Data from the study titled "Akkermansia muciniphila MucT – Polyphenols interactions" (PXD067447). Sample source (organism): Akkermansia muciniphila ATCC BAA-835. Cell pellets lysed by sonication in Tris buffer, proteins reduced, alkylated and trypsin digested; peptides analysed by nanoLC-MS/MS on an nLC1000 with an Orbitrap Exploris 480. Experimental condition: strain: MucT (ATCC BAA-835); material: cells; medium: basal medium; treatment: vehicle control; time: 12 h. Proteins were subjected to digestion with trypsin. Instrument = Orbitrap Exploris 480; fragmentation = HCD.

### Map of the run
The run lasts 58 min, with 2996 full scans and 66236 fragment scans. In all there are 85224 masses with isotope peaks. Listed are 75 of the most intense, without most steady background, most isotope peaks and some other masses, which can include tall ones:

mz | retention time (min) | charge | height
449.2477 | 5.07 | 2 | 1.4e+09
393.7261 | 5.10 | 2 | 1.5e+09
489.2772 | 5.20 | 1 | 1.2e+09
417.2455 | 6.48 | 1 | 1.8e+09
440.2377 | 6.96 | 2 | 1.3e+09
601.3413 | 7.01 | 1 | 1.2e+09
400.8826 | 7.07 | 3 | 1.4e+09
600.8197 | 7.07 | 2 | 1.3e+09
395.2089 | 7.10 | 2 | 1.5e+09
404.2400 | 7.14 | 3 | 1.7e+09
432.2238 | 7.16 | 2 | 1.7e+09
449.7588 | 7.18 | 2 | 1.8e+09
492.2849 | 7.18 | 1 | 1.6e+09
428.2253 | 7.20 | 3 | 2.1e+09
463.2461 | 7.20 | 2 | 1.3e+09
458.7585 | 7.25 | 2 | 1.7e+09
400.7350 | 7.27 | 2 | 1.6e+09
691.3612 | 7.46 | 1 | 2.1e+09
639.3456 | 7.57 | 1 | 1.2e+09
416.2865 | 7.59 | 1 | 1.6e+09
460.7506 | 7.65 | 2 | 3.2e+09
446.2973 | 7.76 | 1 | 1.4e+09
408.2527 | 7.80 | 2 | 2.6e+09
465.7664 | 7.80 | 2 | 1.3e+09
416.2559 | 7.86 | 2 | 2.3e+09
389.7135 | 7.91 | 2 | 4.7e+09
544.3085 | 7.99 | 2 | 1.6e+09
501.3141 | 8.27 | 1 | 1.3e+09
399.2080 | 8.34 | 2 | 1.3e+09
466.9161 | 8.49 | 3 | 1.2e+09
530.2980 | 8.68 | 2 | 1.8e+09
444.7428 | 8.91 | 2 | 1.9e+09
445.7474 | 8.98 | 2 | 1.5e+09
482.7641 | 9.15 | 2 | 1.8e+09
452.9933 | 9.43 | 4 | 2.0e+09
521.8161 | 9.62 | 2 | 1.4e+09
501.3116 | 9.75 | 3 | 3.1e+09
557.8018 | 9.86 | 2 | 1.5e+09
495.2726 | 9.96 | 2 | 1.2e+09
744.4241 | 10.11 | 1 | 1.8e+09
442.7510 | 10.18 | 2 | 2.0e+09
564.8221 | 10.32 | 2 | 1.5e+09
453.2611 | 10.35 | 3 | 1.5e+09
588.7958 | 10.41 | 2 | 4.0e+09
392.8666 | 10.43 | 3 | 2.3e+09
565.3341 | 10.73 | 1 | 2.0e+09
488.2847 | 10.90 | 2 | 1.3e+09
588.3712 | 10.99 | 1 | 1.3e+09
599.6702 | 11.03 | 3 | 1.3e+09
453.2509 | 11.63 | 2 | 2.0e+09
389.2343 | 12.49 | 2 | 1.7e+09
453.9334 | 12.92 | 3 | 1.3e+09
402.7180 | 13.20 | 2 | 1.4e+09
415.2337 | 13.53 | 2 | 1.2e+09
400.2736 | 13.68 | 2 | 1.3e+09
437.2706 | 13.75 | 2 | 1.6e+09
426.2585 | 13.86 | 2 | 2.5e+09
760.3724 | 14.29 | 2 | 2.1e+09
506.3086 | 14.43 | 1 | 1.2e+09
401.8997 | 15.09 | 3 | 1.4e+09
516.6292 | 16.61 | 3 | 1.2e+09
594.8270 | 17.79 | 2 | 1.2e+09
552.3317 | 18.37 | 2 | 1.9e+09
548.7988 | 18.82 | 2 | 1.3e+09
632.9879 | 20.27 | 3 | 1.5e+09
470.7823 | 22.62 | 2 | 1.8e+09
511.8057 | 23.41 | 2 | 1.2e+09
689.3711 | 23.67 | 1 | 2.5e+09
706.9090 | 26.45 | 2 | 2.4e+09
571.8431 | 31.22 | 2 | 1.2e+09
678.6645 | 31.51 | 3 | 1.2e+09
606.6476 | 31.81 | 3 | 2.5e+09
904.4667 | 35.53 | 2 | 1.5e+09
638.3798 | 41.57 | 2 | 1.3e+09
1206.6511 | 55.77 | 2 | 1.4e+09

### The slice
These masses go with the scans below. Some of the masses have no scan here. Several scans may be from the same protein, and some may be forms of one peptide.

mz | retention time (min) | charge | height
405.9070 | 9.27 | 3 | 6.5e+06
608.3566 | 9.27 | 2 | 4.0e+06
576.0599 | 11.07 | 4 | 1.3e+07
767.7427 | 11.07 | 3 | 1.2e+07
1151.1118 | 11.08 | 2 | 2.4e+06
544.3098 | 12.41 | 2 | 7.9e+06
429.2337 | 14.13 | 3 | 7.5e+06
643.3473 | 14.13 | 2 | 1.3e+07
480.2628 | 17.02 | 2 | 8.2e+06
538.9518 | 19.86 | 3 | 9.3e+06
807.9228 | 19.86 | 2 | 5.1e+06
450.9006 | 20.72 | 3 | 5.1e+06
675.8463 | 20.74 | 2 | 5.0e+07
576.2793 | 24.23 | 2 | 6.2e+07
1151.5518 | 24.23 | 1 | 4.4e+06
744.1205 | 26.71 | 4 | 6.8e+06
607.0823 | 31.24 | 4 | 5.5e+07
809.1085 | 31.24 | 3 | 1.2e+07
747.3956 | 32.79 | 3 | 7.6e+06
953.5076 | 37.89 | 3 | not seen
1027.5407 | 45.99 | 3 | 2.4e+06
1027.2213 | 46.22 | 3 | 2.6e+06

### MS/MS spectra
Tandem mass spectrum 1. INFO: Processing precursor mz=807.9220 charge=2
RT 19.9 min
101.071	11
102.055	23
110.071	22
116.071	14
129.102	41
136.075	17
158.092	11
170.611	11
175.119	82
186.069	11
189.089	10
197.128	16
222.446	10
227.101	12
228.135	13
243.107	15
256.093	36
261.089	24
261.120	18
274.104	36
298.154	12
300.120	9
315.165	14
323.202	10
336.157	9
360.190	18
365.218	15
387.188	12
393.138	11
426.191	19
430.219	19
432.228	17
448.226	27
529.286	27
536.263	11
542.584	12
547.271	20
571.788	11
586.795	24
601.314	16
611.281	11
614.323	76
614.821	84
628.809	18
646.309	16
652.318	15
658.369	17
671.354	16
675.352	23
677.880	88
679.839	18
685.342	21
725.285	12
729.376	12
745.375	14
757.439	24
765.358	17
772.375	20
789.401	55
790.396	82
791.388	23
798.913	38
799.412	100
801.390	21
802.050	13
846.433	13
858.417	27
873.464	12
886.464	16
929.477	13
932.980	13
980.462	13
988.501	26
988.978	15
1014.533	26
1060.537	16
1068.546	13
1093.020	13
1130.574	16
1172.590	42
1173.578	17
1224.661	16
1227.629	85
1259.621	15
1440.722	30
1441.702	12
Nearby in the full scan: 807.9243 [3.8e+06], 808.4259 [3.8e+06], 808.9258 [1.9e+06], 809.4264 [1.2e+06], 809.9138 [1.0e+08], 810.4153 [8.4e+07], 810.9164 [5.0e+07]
Assignment: MEIARQEVNANLAR [confident, 99%]
From: Band 7 protein (Amuc_1175, B2URB5)
Explained peaks:
ion	m/z
precursor-NH3(2+)	799.412
y(12)(2+)	677.880
y(1)	175.119
precursor-H2O(2+)	798.913
b(13)	1440.722
b(7)	858.417
y(9)	1014.533
b(2)	261.089
y(7)	757.439
imm. E	102.055
b(12)(2+)	685.342
b(11)(2+)	628.809
y(6)	658.369
y(8)	886.464
y(11)-NH3	1224.661
b(5)	601.314
b(6)	729.376
b(9)(2+)	536.263
b(10)(2+)	571.788
imm. Q	101.071
y(1)-NH3	158.092

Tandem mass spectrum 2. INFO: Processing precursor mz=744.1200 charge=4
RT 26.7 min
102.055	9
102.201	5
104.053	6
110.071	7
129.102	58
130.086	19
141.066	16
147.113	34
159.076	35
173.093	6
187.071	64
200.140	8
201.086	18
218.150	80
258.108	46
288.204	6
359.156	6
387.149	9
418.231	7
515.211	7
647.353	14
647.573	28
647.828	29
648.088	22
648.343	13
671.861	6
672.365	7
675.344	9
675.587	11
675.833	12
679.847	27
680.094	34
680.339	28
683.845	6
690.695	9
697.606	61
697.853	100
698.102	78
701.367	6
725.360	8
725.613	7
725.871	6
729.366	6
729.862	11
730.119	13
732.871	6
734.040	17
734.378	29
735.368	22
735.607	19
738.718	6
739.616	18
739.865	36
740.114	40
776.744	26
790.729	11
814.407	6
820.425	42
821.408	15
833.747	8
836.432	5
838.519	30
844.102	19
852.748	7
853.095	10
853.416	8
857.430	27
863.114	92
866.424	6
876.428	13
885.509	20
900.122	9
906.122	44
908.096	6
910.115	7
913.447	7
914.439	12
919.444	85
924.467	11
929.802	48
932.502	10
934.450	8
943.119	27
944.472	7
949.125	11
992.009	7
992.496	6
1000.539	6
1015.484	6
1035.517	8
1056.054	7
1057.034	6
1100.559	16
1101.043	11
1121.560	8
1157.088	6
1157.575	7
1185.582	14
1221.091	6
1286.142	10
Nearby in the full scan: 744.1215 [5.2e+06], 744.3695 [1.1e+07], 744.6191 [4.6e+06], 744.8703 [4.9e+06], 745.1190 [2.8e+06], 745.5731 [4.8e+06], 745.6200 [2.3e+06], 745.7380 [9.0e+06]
Assignment: GEAEGAMKMEIARQEVNANLARGEAEAK [confident, 99%]
From: Band 7 protein (Amuc_1175, B2URB5)
Explained peaks:
ion	m/z
y(26)(4+) isotope	697.853
y(24)(3+)	863.114
b(26)(3+)	919.444
y(2)	218.150
y(26)(4+) 2nd isotope	698.102
b(2)	187.071
y(26)(4+)	697.606
y(1)-H2O	129.102
y(26)(3+)	929.802
b(3)	258.108
y(25)(3+)	906.122
y(22)(3+)	820.425
precursor-NH3(4+) isotope	740.114
precursor-NH3(4+)	739.865
a(2)	159.076
y(1)	147.113
y(25)(4+) isotope	680.094
y(20)(3+) isotope	734.378
y(25)(4+) 2nd isotope	680.339
y(25)(4+)	679.847
b(27)(3+)	943.119
y(21)(3+)	776.744
y(1)-NH3	130.086
y(23)(3+)	844.102
int. EA	201.086
precursor-H2O(4+)	739.616
y(20)(3+)	734.040
y(20)(2+)	1100.559
y(18)(3+)	647.353
b(22)(2+)	1185.582
y(27)(4+) isotope	730.119
b(25)(3+)	876.428
b(22)(3+)	790.729
y(27)(4+)	729.862
b(4)	387.149
imm. E	102.055
y(2)-H2O	200.140
y(4)	418.231
b(6)	515.211
y(13)(2+) isotope	672.365
b(24)(3+)	852.748
y(8)-NH3	814.407
y(13)(2+)	671.861
int. EA-CO	173.093
b(19)(2+)	1015.484
a(4)	359.156
imm. M	104.053

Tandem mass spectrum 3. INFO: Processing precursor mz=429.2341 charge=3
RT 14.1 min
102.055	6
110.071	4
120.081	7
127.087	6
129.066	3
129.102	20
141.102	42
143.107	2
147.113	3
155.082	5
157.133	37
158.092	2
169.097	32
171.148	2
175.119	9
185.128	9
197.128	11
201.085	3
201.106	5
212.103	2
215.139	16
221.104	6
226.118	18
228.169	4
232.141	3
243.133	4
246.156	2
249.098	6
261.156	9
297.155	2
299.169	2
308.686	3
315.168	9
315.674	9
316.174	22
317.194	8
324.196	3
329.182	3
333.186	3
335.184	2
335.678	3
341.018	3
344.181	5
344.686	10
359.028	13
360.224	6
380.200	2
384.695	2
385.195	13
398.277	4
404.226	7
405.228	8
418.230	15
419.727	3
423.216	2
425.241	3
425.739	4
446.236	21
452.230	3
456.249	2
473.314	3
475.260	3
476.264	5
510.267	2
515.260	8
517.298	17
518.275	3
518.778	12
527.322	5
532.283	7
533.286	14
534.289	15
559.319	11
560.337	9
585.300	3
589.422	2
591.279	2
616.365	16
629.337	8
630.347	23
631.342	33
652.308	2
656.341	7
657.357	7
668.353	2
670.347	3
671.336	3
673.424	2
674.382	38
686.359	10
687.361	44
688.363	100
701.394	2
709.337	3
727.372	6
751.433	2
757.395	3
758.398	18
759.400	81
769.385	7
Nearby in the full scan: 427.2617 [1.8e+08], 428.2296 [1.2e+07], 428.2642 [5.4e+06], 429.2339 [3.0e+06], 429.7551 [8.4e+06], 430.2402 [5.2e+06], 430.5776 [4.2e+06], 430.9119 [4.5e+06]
Assignment: GKAQAEAALEAAR [fairly confident, 90%]
From: Band 7 protein (Amuc_1175, B2URB5)
Explained peaks:
ion	m/z
b(2)-NH3	169.097
y(6)	630.347
y(4)	446.236
y(5)	559.319
y(1)	175.119
y(3)	317.194
b(7)	656.341
b(3)-H2O(2+)	120.081
b(8)	727.372
imm. E	102.055
b(6)	585.300
y(7)	701.394
y(1)-NH3	158.092
b(5)	456.249
y(2)	246.156
Apparently also in the isolation window: AINSLVNK (2+, m/z 429.76): y(1) 147.113, b(2) 185.128, y(2) 261.156, b(3) 299.169, y(3) 360.224, y(5) 560.337, y(6) 674.382

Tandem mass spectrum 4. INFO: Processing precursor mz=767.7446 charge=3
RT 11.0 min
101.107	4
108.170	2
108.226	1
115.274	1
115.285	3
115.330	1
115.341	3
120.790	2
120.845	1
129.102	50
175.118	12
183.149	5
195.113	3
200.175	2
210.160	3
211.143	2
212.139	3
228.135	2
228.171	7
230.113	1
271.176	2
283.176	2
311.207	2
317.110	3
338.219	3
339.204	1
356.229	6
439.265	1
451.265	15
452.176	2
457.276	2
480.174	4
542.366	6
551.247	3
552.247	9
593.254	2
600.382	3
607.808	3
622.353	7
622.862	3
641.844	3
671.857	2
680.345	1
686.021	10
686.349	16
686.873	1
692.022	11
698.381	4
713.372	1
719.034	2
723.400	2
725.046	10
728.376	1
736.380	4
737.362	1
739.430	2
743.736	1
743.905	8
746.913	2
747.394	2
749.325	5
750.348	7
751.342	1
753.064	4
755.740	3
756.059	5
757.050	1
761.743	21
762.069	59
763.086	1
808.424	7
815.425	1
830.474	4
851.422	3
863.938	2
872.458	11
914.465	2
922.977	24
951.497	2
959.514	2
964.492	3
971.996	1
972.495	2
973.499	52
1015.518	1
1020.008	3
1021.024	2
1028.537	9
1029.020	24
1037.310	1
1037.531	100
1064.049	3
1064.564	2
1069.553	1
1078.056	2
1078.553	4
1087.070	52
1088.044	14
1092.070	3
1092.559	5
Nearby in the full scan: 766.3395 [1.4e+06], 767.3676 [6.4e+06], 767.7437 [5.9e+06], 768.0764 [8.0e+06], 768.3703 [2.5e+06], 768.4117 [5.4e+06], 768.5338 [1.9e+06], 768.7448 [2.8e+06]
Assignment: KVQTTQENERKETELQIAR [confident, 99%]
From: Band 7 protein (Amuc_1175, B2URB5)
Explained peaks:
ion	m/z
y(17)(2+)	1037.531
precursor-NH3(3+)	762.069
y(18)(2+)	1087.070
y(16)(2+)	973.499
y(17)-NH3(2+)	1029.020
y(15)(2+)	922.977
precursor-H2O(3+)	761.743
y(1)	175.118
y(14)(2+)	872.458
y(17)(3+)	692.022
y(18)(3+)	725.046
b(17)(2+)	1028.537
y(12)(2+)	743.905
b(2)	228.171
y(10)(2+)	622.353
y(13)(2+)	808.424
b(3)	356.229
y(18)-NH3(2+)	1078.553
y(7)	830.474
a(1)	101.107
b(12)(2+)	736.380
b(3)-H2O	338.219
y(5)	600.382
y(16)-H2O(2+)	964.492
b(18)(2+)	1064.049
b(14)(2+)	851.422
b(10)(2+)	607.808
b(2)-H2O	210.160
y(8)	959.514
b(4)	457.276
b(2)-NH3	211.143
y(18)-H2O(2+)	1078.056
b(11)(2+)	671.857
y(14)-NH3(2+)	863.938
y(15)-NH3(2+)	914.465
b(16)(2+) isotope	972.495
int. VQ	228.135
a(2)	200.175
b(3)-NH3	339.204
b(4)-H2O	439.265
b(16)(2+)	971.996
b(7)	815.425
int. QT	230.113
y(11)(2+)	686.873

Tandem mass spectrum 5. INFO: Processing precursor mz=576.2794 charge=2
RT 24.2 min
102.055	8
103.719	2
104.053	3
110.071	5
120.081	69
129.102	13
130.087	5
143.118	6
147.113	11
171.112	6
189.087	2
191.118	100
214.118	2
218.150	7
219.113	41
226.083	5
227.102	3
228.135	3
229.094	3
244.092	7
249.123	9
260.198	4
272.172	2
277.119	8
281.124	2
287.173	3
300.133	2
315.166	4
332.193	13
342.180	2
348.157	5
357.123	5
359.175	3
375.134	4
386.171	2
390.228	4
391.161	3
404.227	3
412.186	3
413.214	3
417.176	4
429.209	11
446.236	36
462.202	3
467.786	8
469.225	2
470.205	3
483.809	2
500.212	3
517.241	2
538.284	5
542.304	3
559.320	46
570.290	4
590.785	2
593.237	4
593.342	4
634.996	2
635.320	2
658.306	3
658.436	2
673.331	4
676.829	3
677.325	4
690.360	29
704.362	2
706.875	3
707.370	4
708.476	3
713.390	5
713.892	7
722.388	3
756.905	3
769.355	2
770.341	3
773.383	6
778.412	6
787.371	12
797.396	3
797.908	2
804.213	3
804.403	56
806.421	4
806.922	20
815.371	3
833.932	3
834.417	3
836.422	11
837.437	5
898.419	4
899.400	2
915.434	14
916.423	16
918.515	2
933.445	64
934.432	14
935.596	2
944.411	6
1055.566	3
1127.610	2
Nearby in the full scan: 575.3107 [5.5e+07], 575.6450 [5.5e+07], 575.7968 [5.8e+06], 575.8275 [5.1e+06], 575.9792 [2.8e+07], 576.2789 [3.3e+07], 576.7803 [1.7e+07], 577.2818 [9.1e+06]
Assignment: AFENMLNNAK [confident, 99%]
From: Band 7 protein (Amuc_1175, B2URB5)
Explained peaks:
ion	m/z
a(2)	191.118
imm. F	120.081
y(8)	933.445
y(7)	804.403
y(5)	559.320
b(2)	219.113
y(4)	446.236
y(6)	690.360
y(8)-NH3	916.423
y(8)-H2O	915.434
y(1)-H2O	129.102
y(3)	332.193
y(7)-NH3	787.371
y(1)	147.113
y(4)-NH3	429.209
int. FE-CO	249.123
imm. E	102.055
int. FE	277.119
int. EN	244.092
y(2)	218.150
int. EN-H2O	226.083
b(3)	348.157
y(1)-NH3	130.087
int. ENM-H2O	357.123
int. ENM	375.134
y(3)-NH3	315.166
b(5)	593.237
y(6)-NH3	673.331
b(4)	462.202
int. FEN	391.161
int. NN	229.094
int. LN	228.135
int. NML	359.175
int. LNNA	413.214
imm. M	104.053
int. NNA	300.133

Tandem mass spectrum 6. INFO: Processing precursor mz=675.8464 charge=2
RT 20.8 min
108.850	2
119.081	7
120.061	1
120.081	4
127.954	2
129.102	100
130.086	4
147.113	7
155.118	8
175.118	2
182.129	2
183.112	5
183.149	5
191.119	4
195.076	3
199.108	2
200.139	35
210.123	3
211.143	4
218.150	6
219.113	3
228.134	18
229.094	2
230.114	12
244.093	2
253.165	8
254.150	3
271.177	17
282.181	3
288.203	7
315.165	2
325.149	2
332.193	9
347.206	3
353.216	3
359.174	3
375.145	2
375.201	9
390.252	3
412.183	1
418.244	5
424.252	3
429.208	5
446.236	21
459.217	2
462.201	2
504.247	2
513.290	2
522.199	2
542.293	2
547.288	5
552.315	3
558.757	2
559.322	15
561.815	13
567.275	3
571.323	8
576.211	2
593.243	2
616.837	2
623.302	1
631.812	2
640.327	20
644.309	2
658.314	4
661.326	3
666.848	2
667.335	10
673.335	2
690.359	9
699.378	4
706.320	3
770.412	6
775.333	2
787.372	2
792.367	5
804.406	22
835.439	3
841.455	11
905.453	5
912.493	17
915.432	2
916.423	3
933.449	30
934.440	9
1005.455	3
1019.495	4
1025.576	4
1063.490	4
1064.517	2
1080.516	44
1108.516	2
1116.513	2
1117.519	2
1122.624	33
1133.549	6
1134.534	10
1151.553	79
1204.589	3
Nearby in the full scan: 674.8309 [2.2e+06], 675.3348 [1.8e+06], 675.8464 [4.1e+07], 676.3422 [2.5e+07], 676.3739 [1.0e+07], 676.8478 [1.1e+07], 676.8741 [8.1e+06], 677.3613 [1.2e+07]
Against scan 5, the neutral mass is about 199.13 Da heavier. The peaks in common include scan 5's y(1), y(2), y(3), y(4), y(5), y(6), y(7) and y(8). Moved by the same mass: scan 5's b(2) to 418.244 (b(4) here), b(3) to 547.288 (b(5) here), b(4) to 661.326 (b(6) here), b(5) to 792.367 (b(7) here).
Assignment: AKAFENMLNNAK [confident, 99%]
From: Band 7 protein (Amuc_1175, B2URB5)
Explained peaks:
ion	m/z
y(1)-H2O	129.102
y(10)	1151.553
y(9)	1080.516
b(2)	200.139
y(8)	933.449
y(7)	804.406
y(4)	446.236
y(11)(2+)	640.327
int. LN	228.134
b(3)	271.177
y(5)	559.322
precursor-NH3(2+)	667.335
y(10)-NH3	1134.534
y(6)	690.359
y(3)	332.193
b(3)-H2O	253.165
y(1)	147.113
y(2)	218.150
b(10)	1133.549
b(8)	905.453
b(4)	418.244
b(5)	547.288
b(2)-NH3	183.112
b(7)	792.367
y(4)-NH3	429.208
y(9)-NH3	1063.490
b(9)	1019.495
y(1)-NH3	130.086
imm. F	120.081
int. AF-CO	191.119
b(11)	1204.589
int. KAF	347.206
int. NML	359.174
b(3)-NH3	254.150
y(8)-NH3	916.423
int. AF	219.113
a(4)	390.252
b(6)	661.326
b(10)(2+)	567.275
y(7)-NH3	787.372
int. AFEN	462.201
b(6)-NH3	644.309
y(8)-H2O	915.432
b(10)-NH3 isotope	1117.519
y(5)-NH3	542.293
int. NN	229.094
y(6)-NH3	673.335
b(10)-NH3	1116.513
int. FENM	522.199
int. EN	244.093
b(10)-NH3(2+)	558.757
precursor-H2O(2+)	666.848
y(11)-NH3(2+)	631.812
y(3)-NH3	315.165
b(2)-H2O	182.129
Apparently also in the isolation window: TQPLAAAQPADLR (2+, m/z 676.37): y(1) 175.118, b(2) 230.114, y(2) 288.203, y(5) 571.323, y(6) 699.378, y(7) 770.412, y(8) 841.455, y(9) 912.493, y(10) 1025.576, y(11) 1122.624

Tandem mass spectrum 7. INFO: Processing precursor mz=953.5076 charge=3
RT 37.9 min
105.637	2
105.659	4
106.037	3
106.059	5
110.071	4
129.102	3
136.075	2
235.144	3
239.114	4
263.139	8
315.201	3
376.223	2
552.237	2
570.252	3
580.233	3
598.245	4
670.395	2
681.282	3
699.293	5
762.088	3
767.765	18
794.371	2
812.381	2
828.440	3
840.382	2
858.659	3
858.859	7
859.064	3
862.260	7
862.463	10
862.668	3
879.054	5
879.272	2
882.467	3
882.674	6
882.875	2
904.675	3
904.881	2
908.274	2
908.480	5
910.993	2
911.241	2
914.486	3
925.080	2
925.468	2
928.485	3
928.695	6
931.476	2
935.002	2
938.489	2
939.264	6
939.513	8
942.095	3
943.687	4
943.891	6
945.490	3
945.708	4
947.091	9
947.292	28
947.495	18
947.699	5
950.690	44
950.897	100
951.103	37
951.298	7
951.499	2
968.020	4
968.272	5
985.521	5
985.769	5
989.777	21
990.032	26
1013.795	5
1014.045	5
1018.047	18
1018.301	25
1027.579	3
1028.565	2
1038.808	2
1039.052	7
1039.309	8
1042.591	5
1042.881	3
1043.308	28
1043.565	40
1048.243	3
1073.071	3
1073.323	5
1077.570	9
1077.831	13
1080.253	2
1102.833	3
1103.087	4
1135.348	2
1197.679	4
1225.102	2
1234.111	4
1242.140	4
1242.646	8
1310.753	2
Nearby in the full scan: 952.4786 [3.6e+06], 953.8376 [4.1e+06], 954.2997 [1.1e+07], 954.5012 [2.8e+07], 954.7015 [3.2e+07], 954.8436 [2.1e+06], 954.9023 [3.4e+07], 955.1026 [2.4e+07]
Assignment: VYLPSGKDAEGNMSVLGILNLDKEPAK [fairly confident, 90%]
From: Band 7 protein (Amuc_1175, B2URB5)
Explained peaks:
ion	m/z
precursor-H2O(3+)	947.495
y(16)-H2O(2+)	862.463
b(21)-H2O(2+)	1077.570
b(2)	263.139
y(24)(2+) isotope	1242.646
y(24)(2+)	1242.140
y(11)	1197.679
a(2)	235.144
y(9)	1027.579
y(1)-H2O	129.102
y(3)	315.201
y(8)	914.486
y(12)	1310.753
imm. Y	136.075
b(3)	376.223
b(9)	931.476

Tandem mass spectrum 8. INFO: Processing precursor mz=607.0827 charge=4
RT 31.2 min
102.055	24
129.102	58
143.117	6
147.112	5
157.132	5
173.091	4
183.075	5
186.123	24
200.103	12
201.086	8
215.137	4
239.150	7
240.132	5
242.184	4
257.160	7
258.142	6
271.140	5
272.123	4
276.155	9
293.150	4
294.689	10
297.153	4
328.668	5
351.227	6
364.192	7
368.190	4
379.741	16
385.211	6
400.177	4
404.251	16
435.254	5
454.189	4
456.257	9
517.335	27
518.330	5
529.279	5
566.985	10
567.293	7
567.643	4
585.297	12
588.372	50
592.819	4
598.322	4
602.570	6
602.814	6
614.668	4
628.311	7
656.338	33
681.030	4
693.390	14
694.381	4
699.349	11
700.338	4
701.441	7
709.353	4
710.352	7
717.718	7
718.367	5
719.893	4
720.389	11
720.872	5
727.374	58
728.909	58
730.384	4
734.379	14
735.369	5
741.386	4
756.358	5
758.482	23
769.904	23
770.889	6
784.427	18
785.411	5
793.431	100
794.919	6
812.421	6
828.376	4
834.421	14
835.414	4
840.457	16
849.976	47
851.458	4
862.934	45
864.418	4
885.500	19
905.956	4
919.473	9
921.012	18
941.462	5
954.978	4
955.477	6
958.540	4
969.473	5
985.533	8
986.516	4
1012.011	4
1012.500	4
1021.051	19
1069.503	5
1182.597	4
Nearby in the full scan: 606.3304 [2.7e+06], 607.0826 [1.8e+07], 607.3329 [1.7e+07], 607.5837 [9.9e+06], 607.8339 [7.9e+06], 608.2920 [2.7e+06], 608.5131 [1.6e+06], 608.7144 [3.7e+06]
Relative to scan 3, this peptide measures about 1139.62 Da heavier. The peaks in common include that scan's b(5), b(6), b(7) and b(8).
Assignment: GKAQAEAALEAARAEAEGLALKEK [confident, 99%]
From: Band 7 protein (Amuc_1175, B2URB5)
Explained peaks:
ion	m/z
y(15)(2+)	793.431
y(14)(2+)	728.909
b(8)	727.374
y(1)-H2O	129.102
y(5)	588.372
y(16)(2+)	849.976
b(18)(2+)	862.934
b(7)	656.338
y(4)	517.335
b(2)	186.123
imm. E	102.055
b(16)(2+)	769.904
y(7)	758.482
y(17)(2+)	885.500
y(20)(2+)	1021.051
y(18)(2+)	921.012
y(15)-H2O(2+)	784.427
y(7)(2+)	379.741
y(3)	404.251
b(9)	840.457
b(15)(2+)	734.379
y(13)(2+)	693.390
b(17)(2+)	834.421
b(6)	585.297
int. AQ	200.103
y(14)-NH3(2+)	720.389
y(5)(2+)	294.689
y(16)(3+)	566.985
b(19)(2+)	919.473
y(2)	276.155
b(5)	456.257
y(19)(2+)	985.533
int. AE	201.086
b(3)	257.160
b(8)(2+)	364.192
b(3)-H2O	239.150
b(8)-NH3	710.352
b(6)-H2O	567.293
int. EAAL	385.211
y(6)(2+)	351.227
precursor-H2O(4+)	602.570
y(2)-H2O	258.142
b(7)(2+)	328.668
y(1)	147.112
b(3)-NH3	240.132
int. AE-H2O	183.075
int. AQA	271.140
y(8)-H2O(2+)	435.254
int. LK	242.184
int. AE-CO	173.091
int. AEA	272.123
b(4)-NH3	368.190
b(6)(2+)	293.150
y(20)(3+)	681.030

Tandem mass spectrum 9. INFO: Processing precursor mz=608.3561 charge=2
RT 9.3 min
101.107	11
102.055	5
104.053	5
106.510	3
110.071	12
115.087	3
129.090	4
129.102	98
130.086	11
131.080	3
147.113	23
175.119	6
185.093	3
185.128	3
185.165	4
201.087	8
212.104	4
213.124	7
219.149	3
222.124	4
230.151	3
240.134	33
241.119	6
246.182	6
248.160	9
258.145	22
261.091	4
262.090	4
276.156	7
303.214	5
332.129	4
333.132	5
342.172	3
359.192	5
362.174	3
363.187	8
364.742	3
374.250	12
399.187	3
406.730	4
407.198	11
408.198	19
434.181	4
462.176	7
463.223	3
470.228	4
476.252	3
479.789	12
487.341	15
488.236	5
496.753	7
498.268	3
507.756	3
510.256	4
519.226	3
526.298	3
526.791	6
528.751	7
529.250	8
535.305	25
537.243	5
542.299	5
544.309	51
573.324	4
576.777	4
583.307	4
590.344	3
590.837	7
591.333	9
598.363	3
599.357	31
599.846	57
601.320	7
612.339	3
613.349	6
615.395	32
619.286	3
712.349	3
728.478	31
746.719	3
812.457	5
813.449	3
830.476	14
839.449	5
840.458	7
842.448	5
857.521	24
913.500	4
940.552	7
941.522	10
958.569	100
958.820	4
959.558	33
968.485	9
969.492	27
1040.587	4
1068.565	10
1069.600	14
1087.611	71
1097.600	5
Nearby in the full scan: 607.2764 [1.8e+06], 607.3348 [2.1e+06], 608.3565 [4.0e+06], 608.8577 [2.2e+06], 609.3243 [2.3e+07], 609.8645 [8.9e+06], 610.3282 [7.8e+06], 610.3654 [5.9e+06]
Assignment: KETELQIARK [confident, 99%]
From: Band 7 protein (Amuc_1175, B2URB5)
Explained peaks:
ion	m/z
y(8)	958.569
y(1)-H2O	129.102
y(9)	1087.611
precursor-NH3(2+)	599.846
y(9)(2+)	544.309
b(2)-H2O	240.134
y(5)	615.395
precursor-H2O(2+)	599.357
y(6)	728.478
b(9)(2+)	535.305
y(7)	857.521
y(1)	147.113
b(2)	258.145
b(9)	1069.600
y(3)	374.250
y(8)(2+)	479.789
y(1)-NH3	130.086
a(1)	101.107
b(5)	601.320
y(8)-H2O	940.552
b(9)-NH3(2+)	526.791
b(2)-NH3	241.119
y(2)	303.214
b(4)	488.236
imm. E	102.055
b(3)	359.192
b(8)	913.500
b(5)-H2O	583.307
b(4)-H2O	470.228
a(5)	573.324
b(6)-NH3	712.349
int. IA	185.128
a(2)	230.151
y(5)-NH3	598.363
b(9)-H2O(2+)	526.298
y(6)(2+)	364.742

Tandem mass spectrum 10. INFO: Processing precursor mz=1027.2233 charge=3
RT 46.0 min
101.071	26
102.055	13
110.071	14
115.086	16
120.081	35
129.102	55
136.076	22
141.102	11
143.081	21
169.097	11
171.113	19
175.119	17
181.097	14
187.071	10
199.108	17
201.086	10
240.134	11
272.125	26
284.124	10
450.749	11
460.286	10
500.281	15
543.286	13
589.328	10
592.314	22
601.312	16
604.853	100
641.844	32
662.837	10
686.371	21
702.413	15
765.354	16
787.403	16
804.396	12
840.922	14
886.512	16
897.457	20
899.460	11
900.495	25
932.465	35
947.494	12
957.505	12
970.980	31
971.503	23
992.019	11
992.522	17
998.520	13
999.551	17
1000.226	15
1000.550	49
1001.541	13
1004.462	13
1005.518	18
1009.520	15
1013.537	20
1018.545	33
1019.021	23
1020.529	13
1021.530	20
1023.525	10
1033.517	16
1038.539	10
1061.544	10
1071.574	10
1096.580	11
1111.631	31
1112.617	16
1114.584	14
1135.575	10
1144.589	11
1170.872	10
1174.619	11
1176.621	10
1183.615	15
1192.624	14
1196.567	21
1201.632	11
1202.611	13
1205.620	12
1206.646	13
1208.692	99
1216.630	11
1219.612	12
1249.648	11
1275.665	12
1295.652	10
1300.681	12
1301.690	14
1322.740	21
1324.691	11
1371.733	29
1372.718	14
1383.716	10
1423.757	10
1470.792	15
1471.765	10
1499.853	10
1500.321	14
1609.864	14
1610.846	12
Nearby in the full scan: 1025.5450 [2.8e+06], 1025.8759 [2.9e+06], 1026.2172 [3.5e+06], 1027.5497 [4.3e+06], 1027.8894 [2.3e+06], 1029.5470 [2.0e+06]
Assignment: RLDGTPFIVDSVAVGETNPPQAIIESVVR [confident, 99%]
From: Band 7 protein (Amuc_1175, B2URB5)
Explained peaks:
ion	m/z
y(11)(2+)	604.853
y(11)	1208.692
imm. F	120.081
b(12)-H2O(2+)	641.844
y(10)	1111.631
b(13)	1371.733
imm. Q	101.071
b(8)	900.495
b(11)-H2O(2+)	592.314
y(12)	1322.740
b(13)(2+)	686.371
precursor-NH3(3+)	1021.530
y(1)	175.119
b(9)	999.551
b(20)(2+)	1033.517
b(7)	787.403
b(11)(2+)	601.312
b(11)-H2O	1183.615
b(14)	1470.792
b(9)(2+)	500.281
y(6)	702.413
b(10)	1114.584
y(15)	1609.864
b(25)-H2O(2+)	1301.690
b(5)	543.286
imm. E	102.055
b(12)	1300.681
b(11)	1201.632
b(10)-H2O	1096.580
b(8)(2+)	450.749
y(5)	589.328
y(4)	460.286

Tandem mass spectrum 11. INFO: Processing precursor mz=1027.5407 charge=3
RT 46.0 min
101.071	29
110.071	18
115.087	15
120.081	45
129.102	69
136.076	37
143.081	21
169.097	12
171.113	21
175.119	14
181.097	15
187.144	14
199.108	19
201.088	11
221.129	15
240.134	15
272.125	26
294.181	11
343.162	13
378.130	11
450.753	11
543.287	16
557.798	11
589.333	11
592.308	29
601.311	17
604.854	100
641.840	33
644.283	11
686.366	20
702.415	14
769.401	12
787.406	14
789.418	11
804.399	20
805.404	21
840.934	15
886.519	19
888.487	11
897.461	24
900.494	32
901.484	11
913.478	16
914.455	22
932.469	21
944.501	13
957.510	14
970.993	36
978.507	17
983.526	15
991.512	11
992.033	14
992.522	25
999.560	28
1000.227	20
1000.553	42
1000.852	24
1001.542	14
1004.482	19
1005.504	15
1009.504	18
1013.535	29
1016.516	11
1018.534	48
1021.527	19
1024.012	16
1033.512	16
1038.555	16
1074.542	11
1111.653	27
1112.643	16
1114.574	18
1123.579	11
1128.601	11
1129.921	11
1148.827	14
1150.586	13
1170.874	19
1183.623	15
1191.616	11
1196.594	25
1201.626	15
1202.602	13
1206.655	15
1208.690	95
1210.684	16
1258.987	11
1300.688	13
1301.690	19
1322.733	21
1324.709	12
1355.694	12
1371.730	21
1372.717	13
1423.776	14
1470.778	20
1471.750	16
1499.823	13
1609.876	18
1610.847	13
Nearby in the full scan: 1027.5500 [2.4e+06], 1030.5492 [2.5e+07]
Against scan 10, this peptide measures about 0.95 Da heavier. Recurring here: scan 10's b(13)(2+), b(14), y(1), y(5), y(6), y(10), y(11) and y(11)(2+). Moved by the same mass: scan 10's y(15) to 1610.847.
Assignment: RLDGTPFIVDSVAVGETN[Deamidated]PPQAIIESVVR [tentative, 55%]; RLDGTPFIVDSVAVGETNPPQAIIESVVR with an M+1 precursor [doubtful, 30%]; none of these [doubtful, 15%]
From: Band 7 protein (Amuc_1175, B2URB5)
Explained peaks under the best match:
ion	m/z
y(11)(2+)	604.854
y(11)	1208.690
imm. F	120.081
b(12)-H2O(2+)	641.840
b(8)	900.494
b(11)-H2O(2+)	592.308
imm. Q	101.071
b(9)	999.560
y(10)	1111.653
b(13)	1371.730
b(13)(2+)	686.366
b(14)	1470.778
b(12) isotope	1301.690
precursor-H2O(3+)	1021.527
y(8)	886.519
b(10)	1114.574
b(11)(2+)	601.311
b(5)	543.287
b(11)-H2O	1183.623
b(11)	1201.626
y(6)	702.415
y(1)	175.119
b(7)	787.406
b(12)	1300.688
y(15)	1610.847
b(7)-H2O	769.401
b(10)(2+)	557.798
b(8)(2+)	450.753
y(5)	589.333

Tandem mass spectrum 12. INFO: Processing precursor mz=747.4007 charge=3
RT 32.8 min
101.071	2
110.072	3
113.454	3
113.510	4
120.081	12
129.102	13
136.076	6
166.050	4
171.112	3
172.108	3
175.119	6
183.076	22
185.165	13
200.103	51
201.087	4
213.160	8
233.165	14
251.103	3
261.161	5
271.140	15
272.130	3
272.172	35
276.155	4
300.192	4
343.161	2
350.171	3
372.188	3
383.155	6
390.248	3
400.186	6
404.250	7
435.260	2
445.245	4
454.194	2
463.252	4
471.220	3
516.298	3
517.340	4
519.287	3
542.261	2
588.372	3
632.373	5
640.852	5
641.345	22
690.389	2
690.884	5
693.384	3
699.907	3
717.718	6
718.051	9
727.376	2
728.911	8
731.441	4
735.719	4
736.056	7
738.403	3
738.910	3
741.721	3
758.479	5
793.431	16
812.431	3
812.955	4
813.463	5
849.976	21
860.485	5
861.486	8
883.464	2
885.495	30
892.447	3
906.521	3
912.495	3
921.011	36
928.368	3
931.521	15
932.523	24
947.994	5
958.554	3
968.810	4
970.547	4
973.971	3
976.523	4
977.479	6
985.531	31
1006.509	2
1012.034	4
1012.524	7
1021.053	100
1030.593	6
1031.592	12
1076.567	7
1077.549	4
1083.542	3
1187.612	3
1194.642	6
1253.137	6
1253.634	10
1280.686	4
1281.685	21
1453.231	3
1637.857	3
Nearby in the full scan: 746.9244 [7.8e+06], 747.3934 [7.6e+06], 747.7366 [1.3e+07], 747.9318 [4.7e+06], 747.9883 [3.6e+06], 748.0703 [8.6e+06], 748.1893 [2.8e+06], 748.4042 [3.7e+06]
Relative to scan 8, the neutral mass is about 185.12 Da lighter. The peaks in common include scan 8's y(13)(2+), y(14)(2+), y(15)(2+), y(16)(2+), y(17)(2+), y(18)(2+), y(19)(2+) and y(20)(2+). Moved by the same mass: scan 8's b(5) to 271.140 (b(3) here), b(6) to 400.186 (b(4) here), b(7) to 471.220 (b(5) here), b(8) to 542.261 (b(6) here).
Assignment: AQAEAALEAARAEAEGLALKEK [confident, 99%]
From: Band 7 protein (Amuc_1175, B2URB5)
Explained peaks:
ion	m/z
y(20)(2+)	1021.053
b(2)	200.103
y(18)(2+)	921.011
y(19)(2+)	985.531
y(17)(2+)	885.495
b(2)-NH3	183.076
y(16)(2+)	849.976
y(15)(2+)	793.431
b(3)	271.140
y(1)-H2O	129.102
y(14)(2+)	728.911
y(21)-NH3(2+)	1076.567
y(3)	404.250
b(4)	400.186
b(4)-NH3	383.155
y(7)	758.479
int. AE	201.087
y(4)	517.340
y(19)-H2O(2+)	976.523
y(2)	276.155
int. GL	171.112
y(5)	588.372
y(9)	958.554
a(2)	172.108
y(13)(2+)	693.384
precursor-NH3(3+)	741.721
y(18)-NH3(2+)	912.495
b(5)	471.220
a(4)	372.188
b(5)-NH3	454.194
int. AEAA	343.161
b(6)	542.261
y(8)-H2O(2+)	435.260
imm. Q	101.071
Apparently also in the isolation window: LVSYVAEVLEKSR (2+, m/z 746.92): y(1) 175.119, b(2) 213.160, b(3) 300.192, y(3) 390.248, b(4) 463.252, y(4) 519.287, y(5) 632.373, y(6) 731.441, y(7) 860.485, y(8) 931.521, y(9) 1030.593, y(11) 1280.686

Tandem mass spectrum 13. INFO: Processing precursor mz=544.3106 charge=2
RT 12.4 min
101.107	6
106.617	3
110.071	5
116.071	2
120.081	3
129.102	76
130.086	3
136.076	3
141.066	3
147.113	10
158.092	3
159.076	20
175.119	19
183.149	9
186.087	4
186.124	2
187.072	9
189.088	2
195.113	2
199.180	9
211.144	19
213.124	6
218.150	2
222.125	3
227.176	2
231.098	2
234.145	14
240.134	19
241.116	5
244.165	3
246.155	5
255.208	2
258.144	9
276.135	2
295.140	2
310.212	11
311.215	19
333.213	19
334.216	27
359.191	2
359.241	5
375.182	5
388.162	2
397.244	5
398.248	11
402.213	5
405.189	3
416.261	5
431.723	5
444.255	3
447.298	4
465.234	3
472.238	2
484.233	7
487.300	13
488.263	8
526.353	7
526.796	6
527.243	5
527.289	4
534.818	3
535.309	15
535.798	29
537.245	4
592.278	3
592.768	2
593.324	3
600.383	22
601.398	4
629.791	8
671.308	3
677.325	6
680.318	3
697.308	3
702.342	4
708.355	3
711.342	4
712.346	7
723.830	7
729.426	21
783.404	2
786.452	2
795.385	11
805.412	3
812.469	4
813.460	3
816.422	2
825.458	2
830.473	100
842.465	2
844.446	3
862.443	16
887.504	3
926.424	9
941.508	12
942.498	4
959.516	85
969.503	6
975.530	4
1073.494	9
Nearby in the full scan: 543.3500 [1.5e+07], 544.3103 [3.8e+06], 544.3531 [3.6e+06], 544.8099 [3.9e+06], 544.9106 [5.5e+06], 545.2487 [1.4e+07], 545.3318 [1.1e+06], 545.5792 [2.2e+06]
Against scan 9, the neutral mass is about 128.09 Da lighter. The peaks in common include that scan's b(2) and b(3). Shifted by that mass: scan 9's y(2) to 175.119 (y(1) here), y(3) to 246.155 (y(2) here), y(5) to 487.300 (y(4) here), y(6) to 600.383 (y(5) here), y(7) to 729.426 (y(6) here).
Assignment: KETELQIAR [confident, 99%]
From: Band 7 protein (Amuc_1175, B2URB5)
Explained peaks:
ion	m/z
y(7)	830.473
y(8)	959.516
precursor-NH3(2+)	535.798
y(5)	600.383
y(6)	729.426
y(1)	175.119
b(2)-H2O	240.134
precursor-H2O(2+)	535.309
y(4)	487.300
y(8)-H2O	941.508
b(2)	258.144
b(6)-NH3	712.346
a(1)	101.107
b(2)-NH3	241.116
y(2)	246.155
y(3)	359.241
y(8)-NH3	942.498
y(7)-H2O	812.469
y(1)-NH3	158.092
b(3)	359.191
b(7)	842.465
int. TELQ	472.238
int. ET	231.098

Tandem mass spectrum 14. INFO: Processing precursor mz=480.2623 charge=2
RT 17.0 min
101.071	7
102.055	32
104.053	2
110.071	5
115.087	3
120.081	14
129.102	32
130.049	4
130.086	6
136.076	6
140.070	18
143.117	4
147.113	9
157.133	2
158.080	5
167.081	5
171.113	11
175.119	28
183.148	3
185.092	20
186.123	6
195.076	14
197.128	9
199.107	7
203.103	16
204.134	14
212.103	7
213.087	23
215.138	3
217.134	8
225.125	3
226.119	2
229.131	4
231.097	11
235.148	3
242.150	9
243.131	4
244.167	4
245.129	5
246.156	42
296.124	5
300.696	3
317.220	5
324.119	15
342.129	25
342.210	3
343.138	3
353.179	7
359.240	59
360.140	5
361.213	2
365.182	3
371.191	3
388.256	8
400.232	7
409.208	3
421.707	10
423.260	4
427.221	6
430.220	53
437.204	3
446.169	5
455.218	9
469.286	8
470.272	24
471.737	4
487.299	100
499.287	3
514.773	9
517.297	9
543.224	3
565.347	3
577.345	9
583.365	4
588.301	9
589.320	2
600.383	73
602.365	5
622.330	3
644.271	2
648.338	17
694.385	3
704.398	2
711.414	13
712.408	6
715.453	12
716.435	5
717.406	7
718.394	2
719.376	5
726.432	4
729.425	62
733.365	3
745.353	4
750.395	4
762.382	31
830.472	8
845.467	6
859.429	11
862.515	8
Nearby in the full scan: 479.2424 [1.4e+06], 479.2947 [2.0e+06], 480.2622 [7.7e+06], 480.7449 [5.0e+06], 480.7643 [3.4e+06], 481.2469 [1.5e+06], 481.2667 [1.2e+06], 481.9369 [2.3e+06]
Compared with scan 13, this peptide measures about 128.10 Da lighter. The peaks in common include scan 13's y(1), y(2), y(3), y(4), y(5), y(6) and y(7). Shifted by that mass: that scan's b(3) to 231.097 (b(2) here).
Assignment: ETELQIAR [confident, 99%]
From: Band 7 protein (Amuc_1175, B2URB5)
Explained peaks:
ion	m/z
y(4)	487.299
y(5)	600.383
y(6)	729.425
y(3)	359.240
y(2)	246.156
a(1)	102.055
y(1)	175.119
b(3)-H2O	342.129
y(4)-NH3	470.272
b(2)-H2O	213.087
a(2)	203.103
y(6)-H2O	711.414
b(2)	231.097
b(4)-H2O	455.218
int. LQ	242.150
y(4)-H2O	469.286
y(7)	830.472
int. ELQ-H2O	353.179
imm. Q	101.071
b(3)	360.140
y(2)-NH3	229.131
y(5)(2+)	300.696
y(3)-NH3	342.210
int. ELQ	371.191
Apparently also in the isolation window: TPNMEALGK (2+, m/z 480.74): y(1) 147.113, b(2) 199.107, y(2) 204.134, y(3) 317.220, y(4) 388.256, y(5) 517.297, b(6) 644.271, y(6) 648.338, y(7) 762.382, y(8) 859.429

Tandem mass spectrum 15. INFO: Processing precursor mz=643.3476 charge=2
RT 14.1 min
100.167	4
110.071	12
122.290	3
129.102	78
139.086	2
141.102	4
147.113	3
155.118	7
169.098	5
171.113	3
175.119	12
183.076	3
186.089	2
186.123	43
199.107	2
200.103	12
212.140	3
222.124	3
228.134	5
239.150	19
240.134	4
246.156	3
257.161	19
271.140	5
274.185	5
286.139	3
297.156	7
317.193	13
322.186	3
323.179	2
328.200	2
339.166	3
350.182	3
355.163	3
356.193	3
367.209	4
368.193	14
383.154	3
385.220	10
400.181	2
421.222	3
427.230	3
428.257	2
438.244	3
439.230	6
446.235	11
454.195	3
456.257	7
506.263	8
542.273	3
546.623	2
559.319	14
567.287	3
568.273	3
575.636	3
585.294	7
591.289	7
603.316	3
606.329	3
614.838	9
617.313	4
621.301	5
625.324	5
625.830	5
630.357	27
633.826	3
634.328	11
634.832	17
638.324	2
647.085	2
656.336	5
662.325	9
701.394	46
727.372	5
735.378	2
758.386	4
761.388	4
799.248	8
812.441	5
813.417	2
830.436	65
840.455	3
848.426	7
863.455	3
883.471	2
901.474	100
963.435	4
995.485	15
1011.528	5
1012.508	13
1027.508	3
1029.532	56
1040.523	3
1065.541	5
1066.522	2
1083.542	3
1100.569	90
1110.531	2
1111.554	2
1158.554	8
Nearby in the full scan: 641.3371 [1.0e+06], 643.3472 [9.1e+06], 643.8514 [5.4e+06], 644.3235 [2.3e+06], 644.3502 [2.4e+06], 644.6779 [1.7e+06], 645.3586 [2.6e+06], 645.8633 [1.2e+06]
Same neutral mass as scan 3, at another charge and at about the same time. The peaks in common include scan 3's b(8), y(1), y(2), y(3), y(4), y(5), y(6) and y(7).
Assignment: GKAQAEAALEAAR [confident, 99%]
From: Band 7 protein (Amuc_1175, B2URB5)
Explained peaks:
ion	m/z
y(9)	901.474
y(11)	1100.569
y(8)	830.436
y(10)	1029.532
y(7)	701.394
b(2)	186.123
y(6)	630.357
b(3)-H2O	239.150
b(3)	257.161
precursor-NH3(2+)	634.832
b(4)-NH3	368.193
y(5)	559.319
y(10)-NH3	1012.508
y(3)	317.193
y(1)	175.119
int. AQ	200.103
y(4)	446.235
b(4)	385.220
y(12)(2+)	614.838
y(10)-H2O(2+)	506.263
b(6)	585.294
b(5)	456.257
b(5)-NH3	439.230
y(10)-H2O	1011.528
b(7)	656.336
b(2)-NH3	169.098
b(8)	727.372
int. AQA	271.140
b(3)-NH3	240.134
b(4)-H2O	367.209
y(11)-NH3	1083.542
y(11)-NH3(2+)	542.273
b(6)-NH3	568.273
b(9)	840.455
y(2)	246.156
b(5)-H2O	438.244
b(6)-H2O	567.287
b(7)-H2O	638.324
int. KAQ	328.200
int. AQAE	400.181
y(9)-H2O	883.471
y(8)-NH3	813.417
Apparently also in the isolation window: KYFSVASGGGTGR (2+, m/z 643.83): y(7) 591.289, y(8) 662.325, y(9) 761.388, y(10) 848.426, y(11) 995.485, y(12) 1158.554

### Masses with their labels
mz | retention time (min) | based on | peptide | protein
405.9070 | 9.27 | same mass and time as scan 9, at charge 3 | KETELQIARK | Band 7 protein (B2URB5)
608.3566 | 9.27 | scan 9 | KETELQIARK | Band 7 protein (B2URB5)
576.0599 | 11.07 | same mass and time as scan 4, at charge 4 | KVQTTQENERKETELQIAR | Band 7 protein (B2URB5)
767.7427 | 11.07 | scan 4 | KVQTTQENERKETELQIAR | Band 7 protein (B2URB5)
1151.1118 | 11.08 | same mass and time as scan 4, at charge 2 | KVQTTQENERKETELQIAR | Band 7 protein (B2URB5)
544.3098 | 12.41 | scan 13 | KETELQIAR | Band 7 protein (B2URB5)
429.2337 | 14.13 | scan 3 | GKAQAEAALEAAR | Band 7 protein (B2URB5)
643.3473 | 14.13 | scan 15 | GKAQAEAALEAAR | Band 7 protein (B2URB5)
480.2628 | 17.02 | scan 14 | ETELQIAR | Band 7 protein (B2URB5)
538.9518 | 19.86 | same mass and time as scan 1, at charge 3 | MEIARQEVNANLAR | Band 7 protein (B2URB5)
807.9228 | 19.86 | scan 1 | MEIARQEVNANLAR | Band 7 protein (B2URB5)
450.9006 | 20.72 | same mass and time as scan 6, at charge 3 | AKAFENMLNNAK | Band 7 protein (B2URB5)
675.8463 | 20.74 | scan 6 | AKAFENMLNNAK | Band 7 protein (B2URB5)
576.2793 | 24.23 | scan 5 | AFENMLNNAK | Band 7 protein (B2URB5)
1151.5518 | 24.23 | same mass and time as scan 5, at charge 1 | AFENMLNNAK | Band 7 protein (B2URB5)
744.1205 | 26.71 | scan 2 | GEAEGAMKMEIARQEVNANLARGEAEAK | Band 7 protein (B2URB5)
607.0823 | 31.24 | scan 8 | GKAQAEAALEAARAEAEGLALKEK | Band 7 protein (B2URB5)
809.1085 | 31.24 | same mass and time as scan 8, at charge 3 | GKAQAEAALEAARAEAEGLALKEK | Band 7 protein (B2URB5)
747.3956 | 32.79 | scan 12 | AQAEAALEAARAEAEGLALKEK | Band 7 protein (B2URB5)
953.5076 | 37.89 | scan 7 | VYLPSGKDAEGNMSVLGILNLDKEPAK | Band 7 protein (B2URB5)
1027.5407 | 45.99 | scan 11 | RLDGTPFIVDSVAVGETN[Deamidated]PPQAIIESVVR (modification uncertain) | Band 7 protein (B2URB5)
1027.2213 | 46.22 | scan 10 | RLDGTPFIVDSVAVGETNPPQAIIESVVR | Band 7 protein (B2URB5)

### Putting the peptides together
- Scans 1, 2, 3, 4, 5, 6, 7, 8, 9, 10, 11, 12, 13, 14 and 15: 13 peptides of Band 7 protein (Amuc_1175, B2URB5). These scans cover residues 190-238, 247-274, 280-303 and 312-350 of its 350 residues.